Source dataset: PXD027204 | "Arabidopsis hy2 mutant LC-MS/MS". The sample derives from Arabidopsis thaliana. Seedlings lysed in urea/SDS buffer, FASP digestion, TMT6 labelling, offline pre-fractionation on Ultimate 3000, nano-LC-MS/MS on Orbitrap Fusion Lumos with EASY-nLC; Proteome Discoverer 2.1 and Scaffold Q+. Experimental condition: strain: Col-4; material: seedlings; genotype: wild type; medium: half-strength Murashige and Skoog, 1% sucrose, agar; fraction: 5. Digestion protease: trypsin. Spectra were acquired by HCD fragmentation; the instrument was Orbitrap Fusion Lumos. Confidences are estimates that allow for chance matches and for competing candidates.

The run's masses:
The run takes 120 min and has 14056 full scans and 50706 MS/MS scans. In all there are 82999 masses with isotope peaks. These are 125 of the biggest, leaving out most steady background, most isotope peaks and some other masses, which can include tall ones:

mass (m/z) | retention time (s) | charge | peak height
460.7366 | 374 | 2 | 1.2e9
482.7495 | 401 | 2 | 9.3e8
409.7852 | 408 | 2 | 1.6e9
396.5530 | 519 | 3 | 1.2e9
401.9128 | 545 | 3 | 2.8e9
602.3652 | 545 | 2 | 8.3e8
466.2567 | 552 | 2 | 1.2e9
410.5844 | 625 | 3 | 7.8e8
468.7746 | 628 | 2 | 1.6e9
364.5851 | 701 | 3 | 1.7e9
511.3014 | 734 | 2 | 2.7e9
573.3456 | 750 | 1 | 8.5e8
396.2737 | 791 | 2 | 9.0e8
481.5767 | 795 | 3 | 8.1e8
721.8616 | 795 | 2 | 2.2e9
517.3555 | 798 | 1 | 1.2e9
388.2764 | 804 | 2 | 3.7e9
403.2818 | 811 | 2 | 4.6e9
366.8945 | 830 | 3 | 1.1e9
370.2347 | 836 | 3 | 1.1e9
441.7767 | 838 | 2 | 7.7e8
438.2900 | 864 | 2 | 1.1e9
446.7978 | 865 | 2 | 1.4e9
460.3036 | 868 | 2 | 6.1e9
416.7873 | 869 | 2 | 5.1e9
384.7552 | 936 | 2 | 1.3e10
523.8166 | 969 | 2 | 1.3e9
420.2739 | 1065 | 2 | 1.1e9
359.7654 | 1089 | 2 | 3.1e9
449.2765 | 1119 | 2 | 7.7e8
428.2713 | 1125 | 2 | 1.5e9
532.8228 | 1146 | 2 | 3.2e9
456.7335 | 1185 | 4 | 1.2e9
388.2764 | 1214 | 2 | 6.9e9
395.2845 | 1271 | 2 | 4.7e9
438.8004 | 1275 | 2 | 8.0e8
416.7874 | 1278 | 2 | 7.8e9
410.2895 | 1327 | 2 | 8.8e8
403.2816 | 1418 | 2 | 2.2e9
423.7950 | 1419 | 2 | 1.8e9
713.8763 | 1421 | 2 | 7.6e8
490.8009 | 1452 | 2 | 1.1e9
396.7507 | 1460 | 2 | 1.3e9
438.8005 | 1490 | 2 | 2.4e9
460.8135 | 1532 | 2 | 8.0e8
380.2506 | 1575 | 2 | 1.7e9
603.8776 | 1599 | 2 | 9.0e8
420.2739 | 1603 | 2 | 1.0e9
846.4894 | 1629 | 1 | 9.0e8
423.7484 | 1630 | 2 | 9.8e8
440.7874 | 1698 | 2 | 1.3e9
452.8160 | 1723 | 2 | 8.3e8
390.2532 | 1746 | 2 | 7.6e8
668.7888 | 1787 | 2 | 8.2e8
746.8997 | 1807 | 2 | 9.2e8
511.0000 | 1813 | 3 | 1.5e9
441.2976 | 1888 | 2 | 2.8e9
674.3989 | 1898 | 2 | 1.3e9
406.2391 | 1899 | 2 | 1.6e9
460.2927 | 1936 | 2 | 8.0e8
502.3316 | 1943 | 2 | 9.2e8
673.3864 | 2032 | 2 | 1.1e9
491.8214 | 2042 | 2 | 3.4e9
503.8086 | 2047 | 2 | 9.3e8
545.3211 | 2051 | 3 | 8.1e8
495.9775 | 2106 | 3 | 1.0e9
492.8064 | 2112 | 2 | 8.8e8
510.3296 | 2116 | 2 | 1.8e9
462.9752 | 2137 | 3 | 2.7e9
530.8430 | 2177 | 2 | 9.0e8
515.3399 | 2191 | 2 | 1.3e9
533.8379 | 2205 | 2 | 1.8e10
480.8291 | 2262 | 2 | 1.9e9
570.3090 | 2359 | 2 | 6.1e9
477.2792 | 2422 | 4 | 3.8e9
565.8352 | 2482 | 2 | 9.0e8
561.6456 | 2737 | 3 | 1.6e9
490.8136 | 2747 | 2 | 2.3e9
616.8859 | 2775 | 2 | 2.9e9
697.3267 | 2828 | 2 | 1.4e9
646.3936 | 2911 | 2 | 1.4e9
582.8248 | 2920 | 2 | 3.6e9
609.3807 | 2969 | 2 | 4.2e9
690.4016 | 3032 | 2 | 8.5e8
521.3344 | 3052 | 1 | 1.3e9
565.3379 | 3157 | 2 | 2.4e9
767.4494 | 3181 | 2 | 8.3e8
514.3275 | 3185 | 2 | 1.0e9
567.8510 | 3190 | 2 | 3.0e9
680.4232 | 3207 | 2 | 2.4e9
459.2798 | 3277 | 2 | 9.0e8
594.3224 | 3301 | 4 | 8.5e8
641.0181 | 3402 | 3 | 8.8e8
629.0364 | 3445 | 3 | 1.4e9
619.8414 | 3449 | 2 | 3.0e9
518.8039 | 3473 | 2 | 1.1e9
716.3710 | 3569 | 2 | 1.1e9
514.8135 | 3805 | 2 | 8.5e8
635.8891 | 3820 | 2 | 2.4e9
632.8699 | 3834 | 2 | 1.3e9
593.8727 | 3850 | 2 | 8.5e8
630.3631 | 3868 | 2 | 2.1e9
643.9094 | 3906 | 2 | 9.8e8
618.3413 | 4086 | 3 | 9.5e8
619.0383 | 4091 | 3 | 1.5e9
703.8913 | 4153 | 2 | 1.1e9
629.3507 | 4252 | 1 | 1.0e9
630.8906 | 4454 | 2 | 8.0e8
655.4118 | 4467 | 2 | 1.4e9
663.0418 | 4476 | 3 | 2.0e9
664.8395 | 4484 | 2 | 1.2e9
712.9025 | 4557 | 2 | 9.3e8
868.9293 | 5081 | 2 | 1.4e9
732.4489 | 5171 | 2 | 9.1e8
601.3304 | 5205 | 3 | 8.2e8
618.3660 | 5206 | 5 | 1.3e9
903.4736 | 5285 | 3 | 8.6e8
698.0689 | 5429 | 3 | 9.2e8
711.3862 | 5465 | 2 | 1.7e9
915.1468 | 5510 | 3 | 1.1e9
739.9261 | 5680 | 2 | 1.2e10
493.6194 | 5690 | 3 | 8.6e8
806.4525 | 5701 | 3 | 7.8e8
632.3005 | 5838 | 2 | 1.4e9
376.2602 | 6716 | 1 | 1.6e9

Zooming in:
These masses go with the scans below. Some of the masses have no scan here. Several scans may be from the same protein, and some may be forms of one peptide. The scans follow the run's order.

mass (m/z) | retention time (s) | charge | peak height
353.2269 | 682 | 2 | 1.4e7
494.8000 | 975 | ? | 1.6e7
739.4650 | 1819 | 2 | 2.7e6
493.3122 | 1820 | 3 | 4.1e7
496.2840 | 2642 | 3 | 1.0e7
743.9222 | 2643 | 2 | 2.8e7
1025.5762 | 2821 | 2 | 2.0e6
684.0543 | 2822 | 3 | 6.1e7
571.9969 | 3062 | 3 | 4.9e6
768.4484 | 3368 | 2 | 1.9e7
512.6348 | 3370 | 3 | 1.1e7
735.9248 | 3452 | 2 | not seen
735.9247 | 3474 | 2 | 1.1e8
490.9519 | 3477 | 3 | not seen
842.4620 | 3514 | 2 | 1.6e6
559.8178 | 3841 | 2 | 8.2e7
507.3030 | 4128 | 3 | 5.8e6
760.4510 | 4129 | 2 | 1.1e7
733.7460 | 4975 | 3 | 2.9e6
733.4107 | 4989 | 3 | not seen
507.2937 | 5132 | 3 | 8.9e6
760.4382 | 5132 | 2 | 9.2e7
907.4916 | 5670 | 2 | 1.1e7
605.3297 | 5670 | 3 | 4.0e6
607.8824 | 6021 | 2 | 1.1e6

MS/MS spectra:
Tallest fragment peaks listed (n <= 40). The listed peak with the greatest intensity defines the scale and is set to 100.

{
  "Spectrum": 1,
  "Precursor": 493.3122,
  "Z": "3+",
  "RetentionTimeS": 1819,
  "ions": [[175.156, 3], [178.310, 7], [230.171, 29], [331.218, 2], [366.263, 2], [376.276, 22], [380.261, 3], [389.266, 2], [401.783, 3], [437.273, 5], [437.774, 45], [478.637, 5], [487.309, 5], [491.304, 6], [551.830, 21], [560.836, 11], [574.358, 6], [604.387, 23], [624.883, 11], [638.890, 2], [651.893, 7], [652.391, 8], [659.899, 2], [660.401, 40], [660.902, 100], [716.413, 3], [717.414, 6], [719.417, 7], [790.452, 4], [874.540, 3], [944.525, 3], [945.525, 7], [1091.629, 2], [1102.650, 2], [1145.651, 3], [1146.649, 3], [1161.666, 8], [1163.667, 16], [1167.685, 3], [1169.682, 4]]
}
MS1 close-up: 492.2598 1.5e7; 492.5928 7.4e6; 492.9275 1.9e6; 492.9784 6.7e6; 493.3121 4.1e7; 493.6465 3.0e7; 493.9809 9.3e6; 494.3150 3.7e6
Leading candidate: (tmt)-TK(tmt)ADIDK(tmt)
ID confidence: very strong
Protein: Elongation factor G, chloroplastic (CPEFG, Q9SI75)
Peaks accounted for: 376.276 = y1; 491.304 = y2; 604.387 = y3; 719.417 = y4; 790.452 = y5; 574.358 = y6²⁺; 331.218 = b1; 380.261 = b3²⁺; 874.540 = b4; 437.774 = b4²⁺; 1102.650 = b6; 551.830 = b6²⁺; 487.309 = p-H2O³⁺; 230.171 = whole tag

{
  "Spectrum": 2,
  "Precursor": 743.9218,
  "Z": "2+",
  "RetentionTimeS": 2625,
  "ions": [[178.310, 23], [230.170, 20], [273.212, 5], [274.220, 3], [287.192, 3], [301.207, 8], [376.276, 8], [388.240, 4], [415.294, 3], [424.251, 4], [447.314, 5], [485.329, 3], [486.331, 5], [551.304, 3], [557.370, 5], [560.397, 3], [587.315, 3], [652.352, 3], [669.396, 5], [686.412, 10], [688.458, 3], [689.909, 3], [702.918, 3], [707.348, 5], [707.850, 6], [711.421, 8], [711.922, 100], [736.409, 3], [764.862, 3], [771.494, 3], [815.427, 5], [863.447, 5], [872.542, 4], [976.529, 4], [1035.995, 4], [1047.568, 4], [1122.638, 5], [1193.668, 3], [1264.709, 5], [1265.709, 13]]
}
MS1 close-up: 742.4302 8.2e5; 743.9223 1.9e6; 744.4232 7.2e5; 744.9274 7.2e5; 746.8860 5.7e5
Leading candidate: (tmt)-ASYTM(ox)QLAK(tmt)
ID confidence: strong
Protein: Elongation factor G, chloroplastic (CPEFG, Q9SI75)
Peaks accounted for: 376.276 = y1; 447.314 = y2; 560.397 = y3; 688.458 = y4; 301.207 = b1; 388.240 = b2; 551.304 = b3; 652.352 = b4; 771.494 = y5-CH4SO; 872.542 = y6-CH4SO; 1122.638 = y8-CH4SO; 863.447 = b6-CH4SO; 976.529 = b7-CH4SO; 1047.568 = b8-CH4SO; 273.212 = a1; 711.922 = p-CH4SO²⁺; 230.170 = whole tag

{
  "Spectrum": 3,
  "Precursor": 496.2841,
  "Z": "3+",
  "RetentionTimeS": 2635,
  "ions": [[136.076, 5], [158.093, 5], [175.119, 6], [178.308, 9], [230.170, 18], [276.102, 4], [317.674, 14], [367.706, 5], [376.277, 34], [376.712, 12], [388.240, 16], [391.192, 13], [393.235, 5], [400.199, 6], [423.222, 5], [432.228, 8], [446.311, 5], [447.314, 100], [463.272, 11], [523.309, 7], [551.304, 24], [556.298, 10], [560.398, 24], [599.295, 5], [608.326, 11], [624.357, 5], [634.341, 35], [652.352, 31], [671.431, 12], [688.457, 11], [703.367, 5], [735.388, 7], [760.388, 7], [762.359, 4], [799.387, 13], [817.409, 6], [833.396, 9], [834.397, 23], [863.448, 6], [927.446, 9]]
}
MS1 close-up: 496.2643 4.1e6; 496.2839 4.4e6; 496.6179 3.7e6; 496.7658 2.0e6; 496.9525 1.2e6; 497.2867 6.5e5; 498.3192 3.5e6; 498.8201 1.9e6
Same neutral mass as scan 2, in a different charge state and at about the same time. Recurring here: that scan's b2, b3, b4, y1, y2, y3 and y4.
Leading candidate: (tmt)-ASYTM(ox)QLAK(tmt)
ID confidence: very strong
Protein: Elongation factor G, chloroplastic (CPEFG, Q9SI75)
Peaks accounted for: 376.277 = y1; 447.314 = y2; 560.398 = y3; 688.457 = y4; 388.240 = b2; 551.304 = b3; 652.352 = b4; 799.387 = b5; 927.446 = b6; 671.431 = y4-NH3; 634.341 = b4-H2O; 735.388 = b5-CH4SO; 863.448 = b6-CH4SO; 523.309 = a3; 624.357 = a4; 276.102 = internal M(ox)Q; 136.076 = imm(Y); 230.170 = whole tag

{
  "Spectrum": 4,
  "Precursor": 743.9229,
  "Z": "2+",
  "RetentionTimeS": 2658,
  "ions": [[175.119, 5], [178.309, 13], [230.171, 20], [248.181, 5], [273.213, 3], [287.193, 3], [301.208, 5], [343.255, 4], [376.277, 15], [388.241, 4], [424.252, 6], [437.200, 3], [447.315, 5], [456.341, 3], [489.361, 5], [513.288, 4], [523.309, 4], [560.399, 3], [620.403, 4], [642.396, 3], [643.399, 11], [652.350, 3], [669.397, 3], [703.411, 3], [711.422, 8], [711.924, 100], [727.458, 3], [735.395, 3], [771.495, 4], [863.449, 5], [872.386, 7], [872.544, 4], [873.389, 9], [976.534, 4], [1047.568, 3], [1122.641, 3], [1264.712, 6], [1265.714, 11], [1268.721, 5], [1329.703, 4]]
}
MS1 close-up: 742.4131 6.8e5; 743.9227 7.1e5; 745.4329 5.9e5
The same neutral mass as scan 3, in a different charge state and at about the same time. Shared peaks include scan 3's b2, b4, y1, y2 and y3.
Leading candidate: (tmt)-ASYTM(ox)QLAK(tmt)
ID confidence: strong
Protein: Elongation factor G, chloroplastic (CPEFG, Q9SI75)
Peaks accounted for: 376.277 = y1; 447.315 = y2; 560.399 = y3; 301.208 = b1; 388.241 = b2; 652.350 = b4; 771.495 = y5-CH4SO; 872.544 = y6-CH4SO; 1122.641 = y8-CH4SO; 735.395 = b5-CH4SO; 863.449 = b6-CH4SO; 976.534 = b7-CH4SO; 1047.568 = b8-CH4SO; 273.213 = a1; 523.309 = a3; 711.924 = p-CH4SO²⁺; 230.171 = whole tag

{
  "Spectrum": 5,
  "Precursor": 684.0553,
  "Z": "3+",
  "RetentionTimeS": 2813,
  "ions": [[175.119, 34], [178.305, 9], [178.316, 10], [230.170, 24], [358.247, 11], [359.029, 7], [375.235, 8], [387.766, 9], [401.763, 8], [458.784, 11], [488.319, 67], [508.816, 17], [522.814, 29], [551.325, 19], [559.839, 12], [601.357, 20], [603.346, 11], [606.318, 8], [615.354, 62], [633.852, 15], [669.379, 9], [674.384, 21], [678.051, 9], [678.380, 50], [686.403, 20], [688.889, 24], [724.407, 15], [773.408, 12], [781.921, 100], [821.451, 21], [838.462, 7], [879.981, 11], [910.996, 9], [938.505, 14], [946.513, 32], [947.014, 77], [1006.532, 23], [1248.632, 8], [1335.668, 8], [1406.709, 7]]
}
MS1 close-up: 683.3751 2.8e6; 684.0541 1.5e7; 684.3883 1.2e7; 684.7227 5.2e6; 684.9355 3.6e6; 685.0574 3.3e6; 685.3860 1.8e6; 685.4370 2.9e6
Leading candidate: (tmt)-K(tmt)QSGGQGQFADITVR
ID confidence: very strong
Protein: Elongation factor G, chloroplastic (CPEFG, Q9SI75)
Peaks accounted for: 175.119 = y1; 375.235 = y3; 488.319 = y4; 603.346 = y5; 674.384 = y6; 821.451 = y7; 1006.532 = y9; 1248.632 = y12; 1335.668 = y13; 358.247 = b2²⁺; 401.763 = b3²⁺; 458.784 = b5²⁺; 522.814 = b6²⁺; 551.325 = b7²⁺; 615.354 = b8²⁺; 688.889 = b9²⁺; 724.407 = b10²⁺; 781.921 = b11²⁺; 838.462 = b12²⁺; 773.408 = b11-NH3²⁺; 879.981 = b13-H2O²⁺; 678.051 = p-H2O³⁺; 678.380 = p-NH3³⁺; 230.170 = whole tag

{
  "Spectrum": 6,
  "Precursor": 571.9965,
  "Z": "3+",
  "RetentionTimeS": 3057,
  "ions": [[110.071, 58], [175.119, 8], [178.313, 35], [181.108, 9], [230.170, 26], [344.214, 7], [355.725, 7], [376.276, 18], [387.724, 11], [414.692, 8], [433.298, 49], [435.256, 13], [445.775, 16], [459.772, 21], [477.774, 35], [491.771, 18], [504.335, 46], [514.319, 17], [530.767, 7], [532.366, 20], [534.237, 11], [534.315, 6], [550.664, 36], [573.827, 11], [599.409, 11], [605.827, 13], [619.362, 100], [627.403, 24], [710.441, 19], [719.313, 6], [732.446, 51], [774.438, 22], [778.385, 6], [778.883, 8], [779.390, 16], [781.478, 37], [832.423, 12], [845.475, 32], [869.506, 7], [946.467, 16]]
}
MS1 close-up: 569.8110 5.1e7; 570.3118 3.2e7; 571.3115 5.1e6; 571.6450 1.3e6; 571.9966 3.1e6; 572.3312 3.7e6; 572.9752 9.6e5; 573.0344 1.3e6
Leading candidate: (tmt)-NIGIM(ox)AHIDAGK(tmt)
ID confidence: very strong
Protein: Elongation factor G, chloroplastic (CPEFG, Q9SI75)
Peaks accounted for: 376.276 = y1; 433.298 = y2; 504.335 = y3; 619.362 = y4; 732.446 = y5; 869.506 = y6; 435.256 = y6²⁺; 344.214 = b1; 514.319 = b3; 627.403 = b4; 774.438 = b5; 845.475 = b6; 491.771 = b7²⁺; 605.827 = b9²⁺; 710.441 = b5-CH4SO; 781.478 = b6-CH4SO; 599.409 = a4; 550.664 = p-CH4SO³⁺; 110.071 = imm(H); 230.170 = whole tag

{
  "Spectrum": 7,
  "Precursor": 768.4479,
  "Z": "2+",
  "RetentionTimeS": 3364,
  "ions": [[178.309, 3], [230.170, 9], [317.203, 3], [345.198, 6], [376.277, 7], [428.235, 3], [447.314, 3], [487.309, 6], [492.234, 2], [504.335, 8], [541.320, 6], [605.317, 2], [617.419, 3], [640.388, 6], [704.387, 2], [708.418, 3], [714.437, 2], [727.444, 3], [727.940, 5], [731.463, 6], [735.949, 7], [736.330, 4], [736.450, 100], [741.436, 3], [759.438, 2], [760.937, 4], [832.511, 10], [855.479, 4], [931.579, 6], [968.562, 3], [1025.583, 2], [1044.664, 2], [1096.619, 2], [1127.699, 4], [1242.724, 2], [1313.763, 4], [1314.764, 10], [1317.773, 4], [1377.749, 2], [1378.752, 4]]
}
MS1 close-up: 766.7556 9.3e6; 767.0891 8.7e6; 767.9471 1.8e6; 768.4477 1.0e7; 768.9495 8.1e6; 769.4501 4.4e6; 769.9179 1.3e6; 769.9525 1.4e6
Leading candidate: (tmt)-DM(ox)IVTNLGAK(tmt)
ID confidence: very strong
Protein: Elongation factor G, chloroplastic (CPEFG, Q9SI75)
Peaks accounted for: 376.277 = y1; 447.314 = y2; 504.335 = y3; 617.419 = y4; 731.463 = y5; 832.511 = y6; 931.579 = y7; 1044.664 = y8; 345.198 = b1; 492.234 = b2; 605.317 = b3; 704.387 = b4; 487.309 = y3-NH3; 714.437 = y5-NH3; 1127.699 = y9-CH4SO; 428.235 = b2-CH4SO; 541.320 = b3-CH4SO; 640.388 = b4-CH4SO; 741.436 = b5-CH4SO; 855.479 = b6-CH4SO; 968.562 = b7-CH4SO; 1025.583 = b8-CH4SO; 1096.619 = b9-CH4SO; 317.203 = a1; 736.450 = p-CH4SO²⁺; 759.438 = p-H2O²⁺; 230.170 = whole tag

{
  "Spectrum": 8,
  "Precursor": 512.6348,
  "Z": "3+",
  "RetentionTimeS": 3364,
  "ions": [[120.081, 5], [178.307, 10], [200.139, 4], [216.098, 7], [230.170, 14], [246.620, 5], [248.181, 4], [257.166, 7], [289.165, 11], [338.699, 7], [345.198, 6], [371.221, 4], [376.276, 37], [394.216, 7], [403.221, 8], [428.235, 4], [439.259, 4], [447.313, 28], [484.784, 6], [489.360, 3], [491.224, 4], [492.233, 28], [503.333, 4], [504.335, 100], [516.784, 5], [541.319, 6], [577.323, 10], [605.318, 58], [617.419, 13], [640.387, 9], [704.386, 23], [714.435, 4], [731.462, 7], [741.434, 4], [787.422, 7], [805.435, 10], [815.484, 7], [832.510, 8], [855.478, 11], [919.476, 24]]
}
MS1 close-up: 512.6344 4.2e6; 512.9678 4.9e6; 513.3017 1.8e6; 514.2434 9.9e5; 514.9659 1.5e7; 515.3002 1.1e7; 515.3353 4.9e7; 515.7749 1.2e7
Same neutral mass as scan 7, at another charge and at about the same time. Shared peaks include scan 7's b3, b4, y1, y2, y3, y4, y5 and y6.
Leading candidate: (tmt)-DM(ox)IVTNLGAK(tmt)
ID confidence: very strong
Protein: Elongation factor G, chloroplastic (CPEFG, Q9SI75)
Peaks accounted for: 376.276 = y1; 447.313 = y2; 504.335 = y3; 617.419 = y4; 731.462 = y5; 832.510 = y6; 345.198 = b1; 492.233 = b2; 605.318 = b3; 704.386 = b4; 805.435 = b5; 919.476 = b6; 714.435 = y5-NH3; 815.484 = y6-NH3; 428.235 = b2-CH4SO; 541.319 = b3-CH4SO; 640.387 = b4-CH4SO; 741.434 = b5-CH4SO; 787.422 = b5-H2O; 855.478 = b6-CH4SO; 577.323 = a3; 216.098 = internal TN; 230.170 = whole tag

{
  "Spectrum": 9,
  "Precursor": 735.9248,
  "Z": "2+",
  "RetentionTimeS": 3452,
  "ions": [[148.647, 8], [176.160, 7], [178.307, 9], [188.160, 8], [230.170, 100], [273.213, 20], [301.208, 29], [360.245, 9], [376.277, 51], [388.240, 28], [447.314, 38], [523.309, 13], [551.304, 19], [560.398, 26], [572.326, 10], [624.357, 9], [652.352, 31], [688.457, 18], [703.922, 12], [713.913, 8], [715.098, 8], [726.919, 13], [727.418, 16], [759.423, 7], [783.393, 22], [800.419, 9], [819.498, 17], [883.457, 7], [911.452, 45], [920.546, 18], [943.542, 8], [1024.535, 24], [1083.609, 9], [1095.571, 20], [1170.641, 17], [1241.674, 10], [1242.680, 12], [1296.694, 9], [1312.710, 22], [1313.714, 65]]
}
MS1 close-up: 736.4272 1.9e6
Relative to scan 2, this peptide measures about 15.99 Da lighter. Shared peaks include that scan's b1, b2, b3, b4, y1, y2, y3 and y4.
Leading candidate: (tmt)-ASYTMQLAK(tmt)
ID confidence: very strong
Protein: Elongation factor G, chloroplastic (CPEFG, Q9SI75)
Peaks accounted for: 376.277 = y1; 447.314 = y2; 560.398 = y3; 688.457 = y4; 819.498 = y5; 920.546 = y6; 1083.609 = y7; 1170.641 = y8; 301.208 = b1; 388.240 = b2; 551.304 = b3; 652.352 = b4; 783.393 = b5; 911.452 = b6; 1024.535 = b7; 1095.571 = b8; 273.213 = a1; 360.245 = a2; 523.309 = a3; 624.357 = a4; 883.457 = a6; 726.919 = p-H2O²⁺; 727.418 = p-NH3²⁺; 230.170 = whole tag

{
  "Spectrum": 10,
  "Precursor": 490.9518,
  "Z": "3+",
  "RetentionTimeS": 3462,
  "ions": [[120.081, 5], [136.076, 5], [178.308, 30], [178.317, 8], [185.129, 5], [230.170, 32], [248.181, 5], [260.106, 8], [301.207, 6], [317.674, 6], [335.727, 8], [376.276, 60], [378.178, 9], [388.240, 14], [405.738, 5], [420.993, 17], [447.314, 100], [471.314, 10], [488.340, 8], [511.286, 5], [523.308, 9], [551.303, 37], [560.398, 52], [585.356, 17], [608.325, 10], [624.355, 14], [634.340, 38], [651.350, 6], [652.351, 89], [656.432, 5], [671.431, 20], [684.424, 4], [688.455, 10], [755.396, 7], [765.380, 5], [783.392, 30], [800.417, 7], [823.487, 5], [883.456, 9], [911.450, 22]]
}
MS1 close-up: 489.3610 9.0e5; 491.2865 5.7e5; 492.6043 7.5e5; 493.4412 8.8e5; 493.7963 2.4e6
The same neutral mass as scan 9, at another charge and at about the same time. Recurring here: that scan's b3, b4, b5, b6, y1, y2, y3 and y4.
Leading candidate: (tmt)-ASYTMQLAK(tmt)
ID confidence: very strong
Protein: Elongation factor G, chloroplastic (CPEFG, Q9SI75)
Peaks accounted for: 376.276 = y1; 447.314 = y2; 560.398 = y3; 688.455 = y4; 301.207 = b1; 388.240 = b2; 551.303 = b3; 652.351 = b4; 783.392 = b5; 911.450 = b6; 671.431 = y4-NH3; 634.340 = b4-H2O; 765.380 = b5-H2O; 523.308 = a3; 624.355 = a4; 755.396 = a5; 883.456 = a6; 185.129 = internal LA; 260.106 = internal MQ; 136.076 = imm(Y); 230.170 = whole tag

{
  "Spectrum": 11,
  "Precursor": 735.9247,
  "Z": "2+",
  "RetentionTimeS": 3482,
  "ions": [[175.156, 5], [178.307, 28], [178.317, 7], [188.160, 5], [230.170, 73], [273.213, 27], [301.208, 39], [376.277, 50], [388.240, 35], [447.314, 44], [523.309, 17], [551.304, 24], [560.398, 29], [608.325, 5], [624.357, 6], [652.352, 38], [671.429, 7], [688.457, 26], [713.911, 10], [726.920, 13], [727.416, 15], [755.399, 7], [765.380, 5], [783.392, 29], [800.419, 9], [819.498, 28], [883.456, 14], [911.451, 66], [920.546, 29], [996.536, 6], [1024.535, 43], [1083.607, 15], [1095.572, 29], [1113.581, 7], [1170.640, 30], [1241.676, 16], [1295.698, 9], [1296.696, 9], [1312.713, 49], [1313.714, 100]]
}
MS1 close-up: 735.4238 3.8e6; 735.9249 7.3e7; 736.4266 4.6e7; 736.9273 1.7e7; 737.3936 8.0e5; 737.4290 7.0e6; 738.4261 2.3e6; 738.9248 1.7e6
Same precursor as scan 9. The peaks in common include that scan's y1, y2, y3, y4, y5, y6, y7 and y8.
Leading candidate: (tmt)-ASYTMQLAK(tmt)
ID confidence: very strong
Protein: Elongation factor G, chloroplastic (CPEFG, Q9SI75)
Peaks accounted for: 376.277 = y1; 447.314 = y2; 560.398 = y3; 688.457 = y4; 819.498 = y5; 920.546 = y6; 1083.607 = y7; 1170.640 = y8; 301.208 = b1; 388.240 = b2; 551.304 = b3; 652.352 = b4; 783.392 = b5; 911.451 = b6; 1024.535 = b7; 1095.572 = b8; 671.429 = y4-NH3; 765.380 = b5-H2O; 273.213 = a1; 523.309 = a3; 624.357 = a4; 755.399 = a5; 883.456 = a6; 996.536 = a7; 726.920 = p-H2O²⁺; 727.416 = p-NH3²⁺; 230.170 = whole tag

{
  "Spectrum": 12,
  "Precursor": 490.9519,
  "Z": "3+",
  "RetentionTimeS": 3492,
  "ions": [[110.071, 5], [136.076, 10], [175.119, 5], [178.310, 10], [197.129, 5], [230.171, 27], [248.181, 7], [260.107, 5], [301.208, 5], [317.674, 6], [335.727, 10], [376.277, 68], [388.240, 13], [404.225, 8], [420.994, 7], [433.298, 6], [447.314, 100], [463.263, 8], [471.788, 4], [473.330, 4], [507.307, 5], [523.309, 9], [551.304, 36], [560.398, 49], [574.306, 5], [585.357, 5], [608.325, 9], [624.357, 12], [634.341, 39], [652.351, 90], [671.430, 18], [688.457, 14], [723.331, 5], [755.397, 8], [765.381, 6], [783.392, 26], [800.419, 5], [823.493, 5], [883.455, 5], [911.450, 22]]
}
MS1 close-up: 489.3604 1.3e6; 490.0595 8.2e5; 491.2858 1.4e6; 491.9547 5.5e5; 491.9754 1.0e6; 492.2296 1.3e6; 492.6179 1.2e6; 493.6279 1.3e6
Same precursor as scan 10. Shared peaks include that scan's b3, b4, b5, b6, y1, y2, y3 and y4.
Leading candidate: (tmt)-ASYTMQLAK(tmt)
ID confidence: very strong
Protein: Elongation factor G, chloroplastic (CPEFG, Q9SI75)
Peaks accounted for: 376.277 = y1; 447.314 = y2; 560.398 = y3; 688.457 = y4; 301.208 = b1; 388.240 = b2; 551.304 = b3; 652.351 = b4; 783.392 = b5; 911.450 = b6; 671.430 = y4-NH3; 634.341 = b4-H2O; 765.381 = b5-H2O; 523.309 = a3; 624.357 = a4; 755.397 = a5; 883.455 = a6; 260.107 = internal MQ; 136.076 = imm(Y); 230.171 = whole tag

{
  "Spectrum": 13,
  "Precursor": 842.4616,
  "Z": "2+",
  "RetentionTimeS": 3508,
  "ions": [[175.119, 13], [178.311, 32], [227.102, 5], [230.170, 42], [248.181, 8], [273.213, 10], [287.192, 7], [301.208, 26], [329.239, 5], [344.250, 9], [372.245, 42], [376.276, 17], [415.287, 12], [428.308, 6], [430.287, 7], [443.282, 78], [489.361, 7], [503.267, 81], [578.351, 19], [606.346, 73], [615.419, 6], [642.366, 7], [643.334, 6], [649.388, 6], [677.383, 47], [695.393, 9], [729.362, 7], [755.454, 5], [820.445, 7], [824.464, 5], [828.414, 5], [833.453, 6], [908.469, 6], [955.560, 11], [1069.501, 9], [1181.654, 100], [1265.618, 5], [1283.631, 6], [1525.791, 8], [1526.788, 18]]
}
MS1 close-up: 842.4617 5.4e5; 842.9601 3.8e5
Leading candidate: (tmt)-GTDPENPEITIIR
ID confidence: very strong
Protein: Elongation factor G, chloroplastic (CPEFG, Q9SI75)
Peaks accounted for: 175.119 = y1; 615.419 = y5; 955.560 = y8; 1181.654 = y10; 287.192 = b1; 503.267 = b3; 729.362 = b5; 1069.501 = b8; 1283.631 = b10; 1265.618 = b10-H2O; 833.453 = p-H2O²⁺; 230.170 = whole tag

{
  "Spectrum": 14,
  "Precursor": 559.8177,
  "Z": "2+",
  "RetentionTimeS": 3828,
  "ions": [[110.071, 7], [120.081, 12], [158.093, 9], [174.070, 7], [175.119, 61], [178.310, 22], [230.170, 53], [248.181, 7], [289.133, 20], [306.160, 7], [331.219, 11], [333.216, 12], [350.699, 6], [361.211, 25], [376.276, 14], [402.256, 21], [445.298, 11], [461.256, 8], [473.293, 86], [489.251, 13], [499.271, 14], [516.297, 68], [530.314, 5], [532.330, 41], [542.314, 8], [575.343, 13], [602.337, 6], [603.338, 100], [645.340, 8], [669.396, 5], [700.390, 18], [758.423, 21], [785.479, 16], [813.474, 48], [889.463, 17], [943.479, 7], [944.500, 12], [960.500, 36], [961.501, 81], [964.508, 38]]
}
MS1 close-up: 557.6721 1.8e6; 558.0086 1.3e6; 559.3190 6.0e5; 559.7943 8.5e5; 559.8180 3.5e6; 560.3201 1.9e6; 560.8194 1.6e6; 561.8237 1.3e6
Leading candidate: (tmt)-MLEPIMR
ID confidence: very strong
Protein: Elongation factor G, chloroplastic (CPEFG, Q9SI75)
Peaks accounted for: 175.119 = y1; 306.160 = y2; 516.297 = y4; 645.340 = y5; 758.423 = y6; 361.211 = b1; 603.338 = b3; 700.390 = b4; 813.474 = b5; 158.093 = y1-NH3; 289.133 = y2-NH3; 499.271 = y4-NH3; 333.216 = a1; 575.343 = a3; 785.479 = a5; 230.170 = whole tag

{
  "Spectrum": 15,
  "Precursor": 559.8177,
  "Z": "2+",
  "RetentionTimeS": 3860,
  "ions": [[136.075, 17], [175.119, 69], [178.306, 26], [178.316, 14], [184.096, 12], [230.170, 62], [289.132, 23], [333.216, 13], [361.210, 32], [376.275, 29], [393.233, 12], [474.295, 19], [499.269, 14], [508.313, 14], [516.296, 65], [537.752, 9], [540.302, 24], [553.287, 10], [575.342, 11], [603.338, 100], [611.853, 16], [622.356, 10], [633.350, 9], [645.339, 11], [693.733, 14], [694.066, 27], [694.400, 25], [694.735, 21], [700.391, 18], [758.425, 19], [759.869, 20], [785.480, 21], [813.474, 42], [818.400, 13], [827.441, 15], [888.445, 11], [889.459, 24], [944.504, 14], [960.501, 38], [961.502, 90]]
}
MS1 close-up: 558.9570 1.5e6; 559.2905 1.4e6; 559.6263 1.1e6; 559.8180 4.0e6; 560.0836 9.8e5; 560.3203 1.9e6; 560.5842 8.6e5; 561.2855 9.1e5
Same precursor as scan 14. Shared peaks include scan 14's b1, b3, b4, b5, y1, y4, y5 and y6.
Leading candidate: (tmt)-MLEPIMR
ID confidence: very strong
Protein: Elongation factor G, chloroplastic (CPEFG, Q9SI75)
Peaks accounted for: 175.119 = y1; 516.296 = y4; 645.339 = y5; 758.425 = y6; 361.210 = b1; 474.295 = b2; 603.338 = b3; 700.391 = b4; 813.474 = b5; 289.132 = y2-NH3; 499.269 = y4-NH3; 333.216 = a1; 575.342 = a3; 785.480 = a5; 230.170 = whole tag

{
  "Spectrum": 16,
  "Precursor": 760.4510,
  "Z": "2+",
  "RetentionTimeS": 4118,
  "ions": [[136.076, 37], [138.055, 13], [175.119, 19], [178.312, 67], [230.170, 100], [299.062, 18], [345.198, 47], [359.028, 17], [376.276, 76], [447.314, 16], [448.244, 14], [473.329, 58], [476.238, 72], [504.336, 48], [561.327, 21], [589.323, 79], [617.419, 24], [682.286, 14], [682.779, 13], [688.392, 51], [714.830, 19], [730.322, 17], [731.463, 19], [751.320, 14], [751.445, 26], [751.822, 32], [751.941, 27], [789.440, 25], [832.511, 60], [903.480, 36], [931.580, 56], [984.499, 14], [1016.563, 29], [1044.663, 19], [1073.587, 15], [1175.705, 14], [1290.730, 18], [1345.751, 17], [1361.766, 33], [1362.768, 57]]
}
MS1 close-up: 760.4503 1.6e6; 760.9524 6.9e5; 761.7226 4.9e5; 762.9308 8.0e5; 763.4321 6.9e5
Against scan 7, the neutral mass is about 15.99 Da lighter. Recurring here: that scan's y1, y2, y3, y4, y5, y6, y7 and y8. Moved by the same mass: that scan's b2 to 476.238, b3 to 589.323, b4 to 688.392.
Leading candidate: (tmt)-DMIVTNLGAK(tmt)
ID confidence: very strong
Protein: Elongation factor G, chloroplastic (CPEFG, Q9SI75)
Peaks accounted for: 376.276 = y1; 447.314 = y2; 504.336 = y3; 617.419 = y4; 731.463 = y5; 832.511 = y6; 931.580 = y7; 1044.663 = y8; 1175.705 = y9; 345.198 = b1; 476.238 = b2; 589.323 = b3; 688.392 = b4; 789.440 = b5; 903.480 = b6; 1016.563 = b7; 1073.587 = b8; 448.244 = a2; 561.327 = a3; 751.445 = p-H2O²⁺; 751.941 = p-NH3²⁺; 230.170 = whole tag

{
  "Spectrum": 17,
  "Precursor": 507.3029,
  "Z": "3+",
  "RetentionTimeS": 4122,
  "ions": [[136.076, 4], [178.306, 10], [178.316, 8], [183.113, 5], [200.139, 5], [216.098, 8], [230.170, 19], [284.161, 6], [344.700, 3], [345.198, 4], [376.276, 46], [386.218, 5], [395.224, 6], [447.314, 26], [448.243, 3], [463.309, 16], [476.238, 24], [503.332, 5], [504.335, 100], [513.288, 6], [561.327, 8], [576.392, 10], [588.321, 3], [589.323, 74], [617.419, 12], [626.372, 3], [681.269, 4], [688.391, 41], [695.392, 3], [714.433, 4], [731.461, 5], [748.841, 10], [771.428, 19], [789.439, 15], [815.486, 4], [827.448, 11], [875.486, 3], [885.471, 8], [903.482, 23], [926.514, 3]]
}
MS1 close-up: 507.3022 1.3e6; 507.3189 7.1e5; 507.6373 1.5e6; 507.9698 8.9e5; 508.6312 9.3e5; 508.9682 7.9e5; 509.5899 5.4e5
Same neutral mass as scan 16, at another charge and at about the same time. Recurring here: that scan's b4, b5, b6, y1, y2, y3, y4 and y5.
Leading candidate: (tmt)-DMIVTNLGAK(tmt)
ID confidence: very strong
Protein: Elongation factor G, chloroplastic (CPEFG, Q9SI75)
Peaks accounted for: 376.276 = y1; 447.314 = y2; 504.335 = y3; 617.419 = y4; 731.461 = y5; 345.198 = b1; 476.238 = b2; 589.323 = b3; 688.391 = b4; 789.439 = b5; 903.482 = b6; 714.433 = y5-NH3; 815.486 = y6-NH3; 771.428 = b5-H2O; 885.471 = b6-H2O; 448.243 = a2; 561.327 = a3; 875.486 = a6; 216.098 = internal TN; 230.170 = whole tag

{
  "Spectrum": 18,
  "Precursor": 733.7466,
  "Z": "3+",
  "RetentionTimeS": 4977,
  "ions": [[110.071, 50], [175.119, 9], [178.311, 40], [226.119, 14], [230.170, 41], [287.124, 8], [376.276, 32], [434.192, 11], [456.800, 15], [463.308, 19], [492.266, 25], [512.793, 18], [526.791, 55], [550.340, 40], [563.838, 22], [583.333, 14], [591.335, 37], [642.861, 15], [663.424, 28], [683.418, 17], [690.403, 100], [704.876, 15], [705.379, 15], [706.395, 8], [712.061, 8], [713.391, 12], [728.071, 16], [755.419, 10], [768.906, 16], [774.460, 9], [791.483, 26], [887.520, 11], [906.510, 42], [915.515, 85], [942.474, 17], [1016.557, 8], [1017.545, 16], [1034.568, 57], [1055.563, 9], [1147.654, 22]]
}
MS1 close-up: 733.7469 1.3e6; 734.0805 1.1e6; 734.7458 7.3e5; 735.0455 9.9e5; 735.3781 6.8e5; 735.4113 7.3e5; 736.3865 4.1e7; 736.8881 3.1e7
Leading candidate: (tmt)-FDVVPQHIQN(deam)QLSSK(tmt)
ID confidence: very strong
Protein: Elongation factor G, chloroplastic (CPEFG, Q9SI75)
Peaks accounted for: 376.276 = y1; 463.308 = y2; 550.340 = y3; 663.424 = y4; 791.483 = y5; 906.510 = y6; 1034.568 = y7; 1147.654 = y8; 642.861 = y9²⁺; 755.419 = y11²⁺; 492.266 = b2; 591.335 = b3; 690.403 = b4; 915.515 = b6; 526.791 = b7²⁺; 583.333 = b8²⁺; 704.876 = b10²⁺; 768.906 = b11²⁺; 774.460 = y5-NH3; 1016.557 = y7-H2O; 1017.545 = y7-NH3; 887.520 = a6; 728.071 = p-NH3³⁺; 226.119 = internal PQ; 110.071 = imm(H); 230.170 = whole tag; 705.379 = b10²⁺+i

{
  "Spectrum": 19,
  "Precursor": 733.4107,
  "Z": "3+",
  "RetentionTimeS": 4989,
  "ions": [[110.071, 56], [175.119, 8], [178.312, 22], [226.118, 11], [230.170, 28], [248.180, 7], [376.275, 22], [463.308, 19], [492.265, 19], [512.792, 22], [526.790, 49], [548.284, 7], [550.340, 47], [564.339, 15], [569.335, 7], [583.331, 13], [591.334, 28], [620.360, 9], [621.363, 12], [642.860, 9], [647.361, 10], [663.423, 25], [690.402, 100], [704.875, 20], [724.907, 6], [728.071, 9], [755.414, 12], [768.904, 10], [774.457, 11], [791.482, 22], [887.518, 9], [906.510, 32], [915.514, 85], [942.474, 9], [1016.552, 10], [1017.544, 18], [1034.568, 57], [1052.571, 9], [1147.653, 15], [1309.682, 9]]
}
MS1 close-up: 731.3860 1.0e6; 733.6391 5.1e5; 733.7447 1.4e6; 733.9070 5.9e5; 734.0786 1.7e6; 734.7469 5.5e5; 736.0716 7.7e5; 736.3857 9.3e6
Relative to scan 18, the neutral mass is about 1.01 Da lighter. Recurring here: that scan's b6, b7²⁺, b8²⁺, y1, y2, y3, y4 and y5.
Leading candidate: (tmt)-FDVVPQHIQNQLSSK(tmt)
ID confidence: strong
Protein: Elongation factor G, chloroplastic (CPEFG, Q9SI75)
Peaks accounted for: 376.275 = y1; 463.308 = y2; 550.340 = y3; 663.423 = y4; 791.482 = y5; 492.265 = b2; 591.334 = b3; 690.402 = b4; 915.514 = b6; 1052.571 = b7; 526.790 = b7²⁺; 583.331 = b8²⁺; 647.361 = b9²⁺; 774.457 = y5-NH3; 887.518 = y6-H2O; 1016.552 = y7-NH3; 1034.568 = b7-H2O; 1147.653 = b8-H2O; 226.118 = internal PQ; 110.071 = imm(H); 230.170 = whole tag

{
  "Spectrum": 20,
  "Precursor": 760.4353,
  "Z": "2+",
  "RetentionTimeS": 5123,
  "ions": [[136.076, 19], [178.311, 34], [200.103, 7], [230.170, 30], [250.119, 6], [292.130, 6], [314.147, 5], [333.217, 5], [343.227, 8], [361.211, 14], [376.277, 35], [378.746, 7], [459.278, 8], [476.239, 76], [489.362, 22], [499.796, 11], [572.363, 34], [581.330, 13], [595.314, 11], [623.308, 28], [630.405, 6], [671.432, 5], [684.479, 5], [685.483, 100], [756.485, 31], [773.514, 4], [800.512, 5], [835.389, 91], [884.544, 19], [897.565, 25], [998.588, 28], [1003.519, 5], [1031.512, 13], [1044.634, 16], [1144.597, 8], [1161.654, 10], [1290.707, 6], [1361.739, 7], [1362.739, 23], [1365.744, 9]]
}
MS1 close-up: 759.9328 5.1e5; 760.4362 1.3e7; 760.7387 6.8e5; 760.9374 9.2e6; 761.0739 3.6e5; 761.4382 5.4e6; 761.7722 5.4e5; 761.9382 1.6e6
Leading candidate: (tmt)-MDFPDPVIK(tmt)
ID confidence: very strong
Protein: Elongation factor G, chloroplastic (CPEFG, Q9SI75)
Peaks accounted for: 376.277 = y1; 489.362 = y2; 685.483 = y4; 800.512 = y5; 897.565 = y6; 1044.634 = y7; 361.211 = b1; 476.239 = b2; 623.308 = b3; 835.389 = b5; 1031.512 = b7; 1144.597 = b8; 333.217 = a1; 595.314 = a3; 1003.519 = a7; 230.170 = whole tag

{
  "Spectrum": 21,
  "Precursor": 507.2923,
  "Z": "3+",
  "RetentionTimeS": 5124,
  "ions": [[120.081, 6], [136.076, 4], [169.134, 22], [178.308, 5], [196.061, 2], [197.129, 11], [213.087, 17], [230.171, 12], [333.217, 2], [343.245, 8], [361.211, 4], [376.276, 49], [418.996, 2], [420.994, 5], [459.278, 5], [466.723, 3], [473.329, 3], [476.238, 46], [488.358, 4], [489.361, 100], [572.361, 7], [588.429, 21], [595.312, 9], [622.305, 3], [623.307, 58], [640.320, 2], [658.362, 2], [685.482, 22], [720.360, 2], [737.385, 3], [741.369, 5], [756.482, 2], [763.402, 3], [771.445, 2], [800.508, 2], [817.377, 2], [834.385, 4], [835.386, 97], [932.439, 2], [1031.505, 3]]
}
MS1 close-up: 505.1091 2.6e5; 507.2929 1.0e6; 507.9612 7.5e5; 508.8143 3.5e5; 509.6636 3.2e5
Same neutral mass as scan 20, at another charge and at about the same time. The peaks in common include that scan's b2, b3, b5, b7, y1, y2, y4 and y5.
Leading candidate: (tmt)-MDFPDPVIK(tmt)
ID confidence: very strong
Protein: Elongation factor G, chloroplastic (CPEFG, Q9SI75)
Peaks accounted for: 376.276 = y1; 489.361 = y2; 588.429 = y3; 685.482 = y4; 343.245 = y4²⁺; 800.508 = y5; 361.211 = b1; 476.238 = b2; 623.307 = b3; 720.360 = b4; 835.386 = b5; 932.439 = b6; 1031.505 = b7; 817.377 = b5-H2O; 333.217 = a1; 595.312 = a3; 169.134 = internal PV-CO; 197.129 = internal PV; 213.087 = internal PD; 120.081 = imm(F); 230.171 = whole tag

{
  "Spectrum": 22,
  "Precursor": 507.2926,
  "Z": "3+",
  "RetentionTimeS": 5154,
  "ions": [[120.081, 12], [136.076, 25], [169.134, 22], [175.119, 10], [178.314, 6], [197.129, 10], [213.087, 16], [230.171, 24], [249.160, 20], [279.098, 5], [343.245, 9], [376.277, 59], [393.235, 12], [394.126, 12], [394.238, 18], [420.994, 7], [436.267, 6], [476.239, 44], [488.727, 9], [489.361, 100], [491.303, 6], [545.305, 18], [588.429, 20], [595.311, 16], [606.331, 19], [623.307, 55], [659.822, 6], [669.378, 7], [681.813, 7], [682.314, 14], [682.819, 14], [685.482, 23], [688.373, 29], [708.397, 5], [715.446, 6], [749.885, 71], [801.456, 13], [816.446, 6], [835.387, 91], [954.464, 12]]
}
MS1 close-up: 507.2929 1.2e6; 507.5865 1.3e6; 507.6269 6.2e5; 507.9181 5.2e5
Same neutral mass as scan 20, at another charge. Shared peaks include that scan's b2, b3, b5, y1, y2 and y4.
Leading candidate: (tmt)-MDFPDPVIK(tmt)
ID confidence: very strong
Protein: Elongation factor G, chloroplastic (CPEFG, Q9SI75)
Peaks accounted for: 376.277 = y1; 489.361 = y2; 588.429 = y3; 685.482 = y4; 343.245 = y4²⁺; 476.239 = b2; 623.307 = b3; 835.387 = b5; 595.311 = a3; 169.134 = internal PV-CO; 197.129 = internal PV; 213.087 = internal PD; 120.081 = imm(F); 230.171 = whole tag

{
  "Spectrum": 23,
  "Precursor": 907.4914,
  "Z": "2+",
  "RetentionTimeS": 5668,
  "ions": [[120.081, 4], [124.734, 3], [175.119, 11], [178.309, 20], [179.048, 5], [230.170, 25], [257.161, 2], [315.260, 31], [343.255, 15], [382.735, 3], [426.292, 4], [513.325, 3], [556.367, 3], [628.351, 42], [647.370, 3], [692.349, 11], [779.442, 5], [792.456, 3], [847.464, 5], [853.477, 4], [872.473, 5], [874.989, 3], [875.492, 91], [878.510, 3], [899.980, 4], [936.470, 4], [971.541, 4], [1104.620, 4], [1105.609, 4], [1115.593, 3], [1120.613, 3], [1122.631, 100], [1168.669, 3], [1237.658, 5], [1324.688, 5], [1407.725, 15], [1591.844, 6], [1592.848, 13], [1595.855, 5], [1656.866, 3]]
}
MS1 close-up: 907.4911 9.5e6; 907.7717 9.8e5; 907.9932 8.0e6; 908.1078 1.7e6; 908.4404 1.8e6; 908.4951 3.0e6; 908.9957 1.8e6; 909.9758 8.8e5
Leading candidate: (tmt)-IM(ox)SDPFVGSLTFVR
ID confidence: very strong
Protein: Elongation factor G, chloroplastic (CPEFG, Q9SI75)
Peaks accounted for: 175.119 = y1; 779.442 = y7; 878.510 = y8; 1122.631 = y10; 1237.658 = y11; 1324.688 = y12; 343.255 = b1; 692.349 = b4; 936.470 = b6; 257.161 = y2-NH3; 1104.620 = y10-H2O; 1105.609 = y10-NH3; 1407.725 = y13-CH4SO; 426.292 = b2-CH4SO; 513.325 = b3-CH4SO; 628.351 = b4-CH4SO; 872.473 = b6-CH4SO; 971.541 = b7-CH4SO; 1115.593 = b9-CH4SO; 315.260 = a1; 875.492 = p-CH4SO²⁺; 120.081 = imm(F); 230.170 = whole tag

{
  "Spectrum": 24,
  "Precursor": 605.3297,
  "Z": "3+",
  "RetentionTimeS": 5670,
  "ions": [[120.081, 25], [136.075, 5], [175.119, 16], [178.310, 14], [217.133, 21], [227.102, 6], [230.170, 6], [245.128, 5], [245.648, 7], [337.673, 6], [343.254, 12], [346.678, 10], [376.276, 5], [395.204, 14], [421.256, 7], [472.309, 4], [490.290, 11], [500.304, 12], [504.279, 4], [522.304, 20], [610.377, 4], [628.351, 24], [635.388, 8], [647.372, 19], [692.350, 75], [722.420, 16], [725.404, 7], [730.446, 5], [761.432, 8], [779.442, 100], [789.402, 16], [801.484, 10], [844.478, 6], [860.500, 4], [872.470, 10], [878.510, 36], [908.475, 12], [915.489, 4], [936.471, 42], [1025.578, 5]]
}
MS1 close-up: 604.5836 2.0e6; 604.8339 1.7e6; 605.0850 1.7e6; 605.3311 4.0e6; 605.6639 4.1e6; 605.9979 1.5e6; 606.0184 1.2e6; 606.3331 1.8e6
Same neutral mass as scan 23, at another charge and at about the same time. The peaks in common include that scan's b1, b4, b6, y1, y7 and y8.
Leading candidate: (tmt)-IM(ox)SDPFVGSLTFVR
ID confidence: very strong
Protein: Elongation factor G, chloroplastic (CPEFG, Q9SI75)
Peaks accounted for: 175.119 = y1; 421.256 = y3; 522.304 = y4; 635.388 = y5; 722.420 = y6; 779.442 = y7; 878.510 = y8; 1025.578 = y9; 343.254 = b1; 490.290 = b2; 692.350 = b4; 789.402 = b5; 936.471 = b6; 761.432 = y7-H2O; 860.500 = y8-H2O; 628.351 = b4-CH4SO; 725.404 = b5-CH4SO; 872.470 = b6-CH4SO; 908.475 = a6; 217.133 = internal PF-CO; 245.128 = internal PF; 120.081 = imm(F); 230.170 = whole tag

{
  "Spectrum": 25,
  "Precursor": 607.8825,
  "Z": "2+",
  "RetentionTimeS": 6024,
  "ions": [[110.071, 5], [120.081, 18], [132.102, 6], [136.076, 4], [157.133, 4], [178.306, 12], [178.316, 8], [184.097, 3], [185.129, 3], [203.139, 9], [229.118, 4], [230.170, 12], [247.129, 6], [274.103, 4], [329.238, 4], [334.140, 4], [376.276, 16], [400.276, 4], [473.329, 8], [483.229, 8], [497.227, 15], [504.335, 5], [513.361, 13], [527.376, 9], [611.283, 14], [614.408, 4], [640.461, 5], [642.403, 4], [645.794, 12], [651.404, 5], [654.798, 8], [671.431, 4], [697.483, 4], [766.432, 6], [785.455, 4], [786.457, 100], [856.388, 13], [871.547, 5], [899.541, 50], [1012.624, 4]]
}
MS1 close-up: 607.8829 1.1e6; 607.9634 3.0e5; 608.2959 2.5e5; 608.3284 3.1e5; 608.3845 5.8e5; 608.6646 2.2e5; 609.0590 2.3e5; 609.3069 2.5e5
Leading candidate: (tmt)-VALTGDIIAL
ID confidence: very strong
Protein: Elongation factor G, chloroplastic (CPEFG, Q9SI75)
Peaks accounted for: 132.102 = y1; 203.139 = y2; 329.238 = b1; 400.276 = b2; 513.361 = b3; 614.408 = b4; 671.431 = b5; 786.457 = b6; 899.541 = b7; 1012.624 = b8; 185.129 = y2-H2O; 871.547 = a7; 229.118 = internal DI; 274.103 = internal TGD; 230.170 = whole tag

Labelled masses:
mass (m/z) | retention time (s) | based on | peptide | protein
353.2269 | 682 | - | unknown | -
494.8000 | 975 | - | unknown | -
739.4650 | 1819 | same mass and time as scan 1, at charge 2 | (tmt)-TK(tmt)ADIDK(tmt) | CPEFG
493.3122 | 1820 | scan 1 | (tmt)-TK(tmt)ADIDK(tmt) | CPEFG
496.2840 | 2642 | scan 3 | (tmt)-ASYTM(ox)QLAK(tmt) | CPEFG
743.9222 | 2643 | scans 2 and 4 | (tmt)-ASYTM(ox)QLAK(tmt) | CPEFG
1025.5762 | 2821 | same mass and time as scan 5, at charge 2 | (tmt)-K(tmt)QSGGQGQFADITVR | CPEFG
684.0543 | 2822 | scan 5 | (tmt)-K(tmt)QSGGQGQFADITVR | CPEFG
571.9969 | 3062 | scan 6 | (tmt)-NIGIM(ox)AHIDAGK(tmt) | CPEFG
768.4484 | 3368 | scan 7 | (tmt)-DM(ox)IVTNLGAK(tmt) | CPEFG
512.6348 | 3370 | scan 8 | (tmt)-DM(ox)IVTNLGAK(tmt) | CPEFG
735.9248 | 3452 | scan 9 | (tmt)-ASYTMQLAK(tmt) | CPEFG
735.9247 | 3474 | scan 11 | (tmt)-ASYTMQLAK(tmt) | CPEFG
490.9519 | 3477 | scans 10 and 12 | (tmt)-ASYTMQLAK(tmt) | CPEFG
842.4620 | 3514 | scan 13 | (tmt)-GTDPENPEITIIR | CPEFG
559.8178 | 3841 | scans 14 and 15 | (tmt)-MLEPIMR | CPEFG
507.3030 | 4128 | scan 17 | (tmt)-DMIVTNLGAK(tmt) | CPEFG
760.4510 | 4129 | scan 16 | (tmt)-DMIVTNLGAK(tmt) | CPEFG
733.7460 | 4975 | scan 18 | (tmt)-FDVVPQHIQN(deam)QLSSK(tmt) | CPEFG
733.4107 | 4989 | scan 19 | (tmt)-FDVVPQHIQNQLSSK(tmt) | CPEFG
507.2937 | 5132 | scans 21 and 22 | (tmt)-MDFPDPVIK(tmt) | CPEFG
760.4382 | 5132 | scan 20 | (tmt)-MDFPDPVIK(tmt) | CPEFG
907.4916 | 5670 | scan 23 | (tmt)-IM(ox)SDPFVGSLTFVR | CPEFG
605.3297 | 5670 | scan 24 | (tmt)-IM(ox)SDPFVGSLTFVR | CPEFG
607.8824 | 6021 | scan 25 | (tmt)-VALTGDIIAL | CPEFG

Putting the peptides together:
- Scans 1, 2, 3, 4, 5, 6, 7, 8, 9, 10, 11, 12, 13, 14, 15, 16, 17, 18, 19, 20, 21, 22, 23, 24 and 25: 11 peptides of Elongation factor G, chloroplastic (CPEFG, Q9SI75). These scans cover residues 98-109, 235-244, 376-388, 403-416, 455-464, 488-496, 503-509, 585-599, 687-693 and 754-777 of its 783 residues.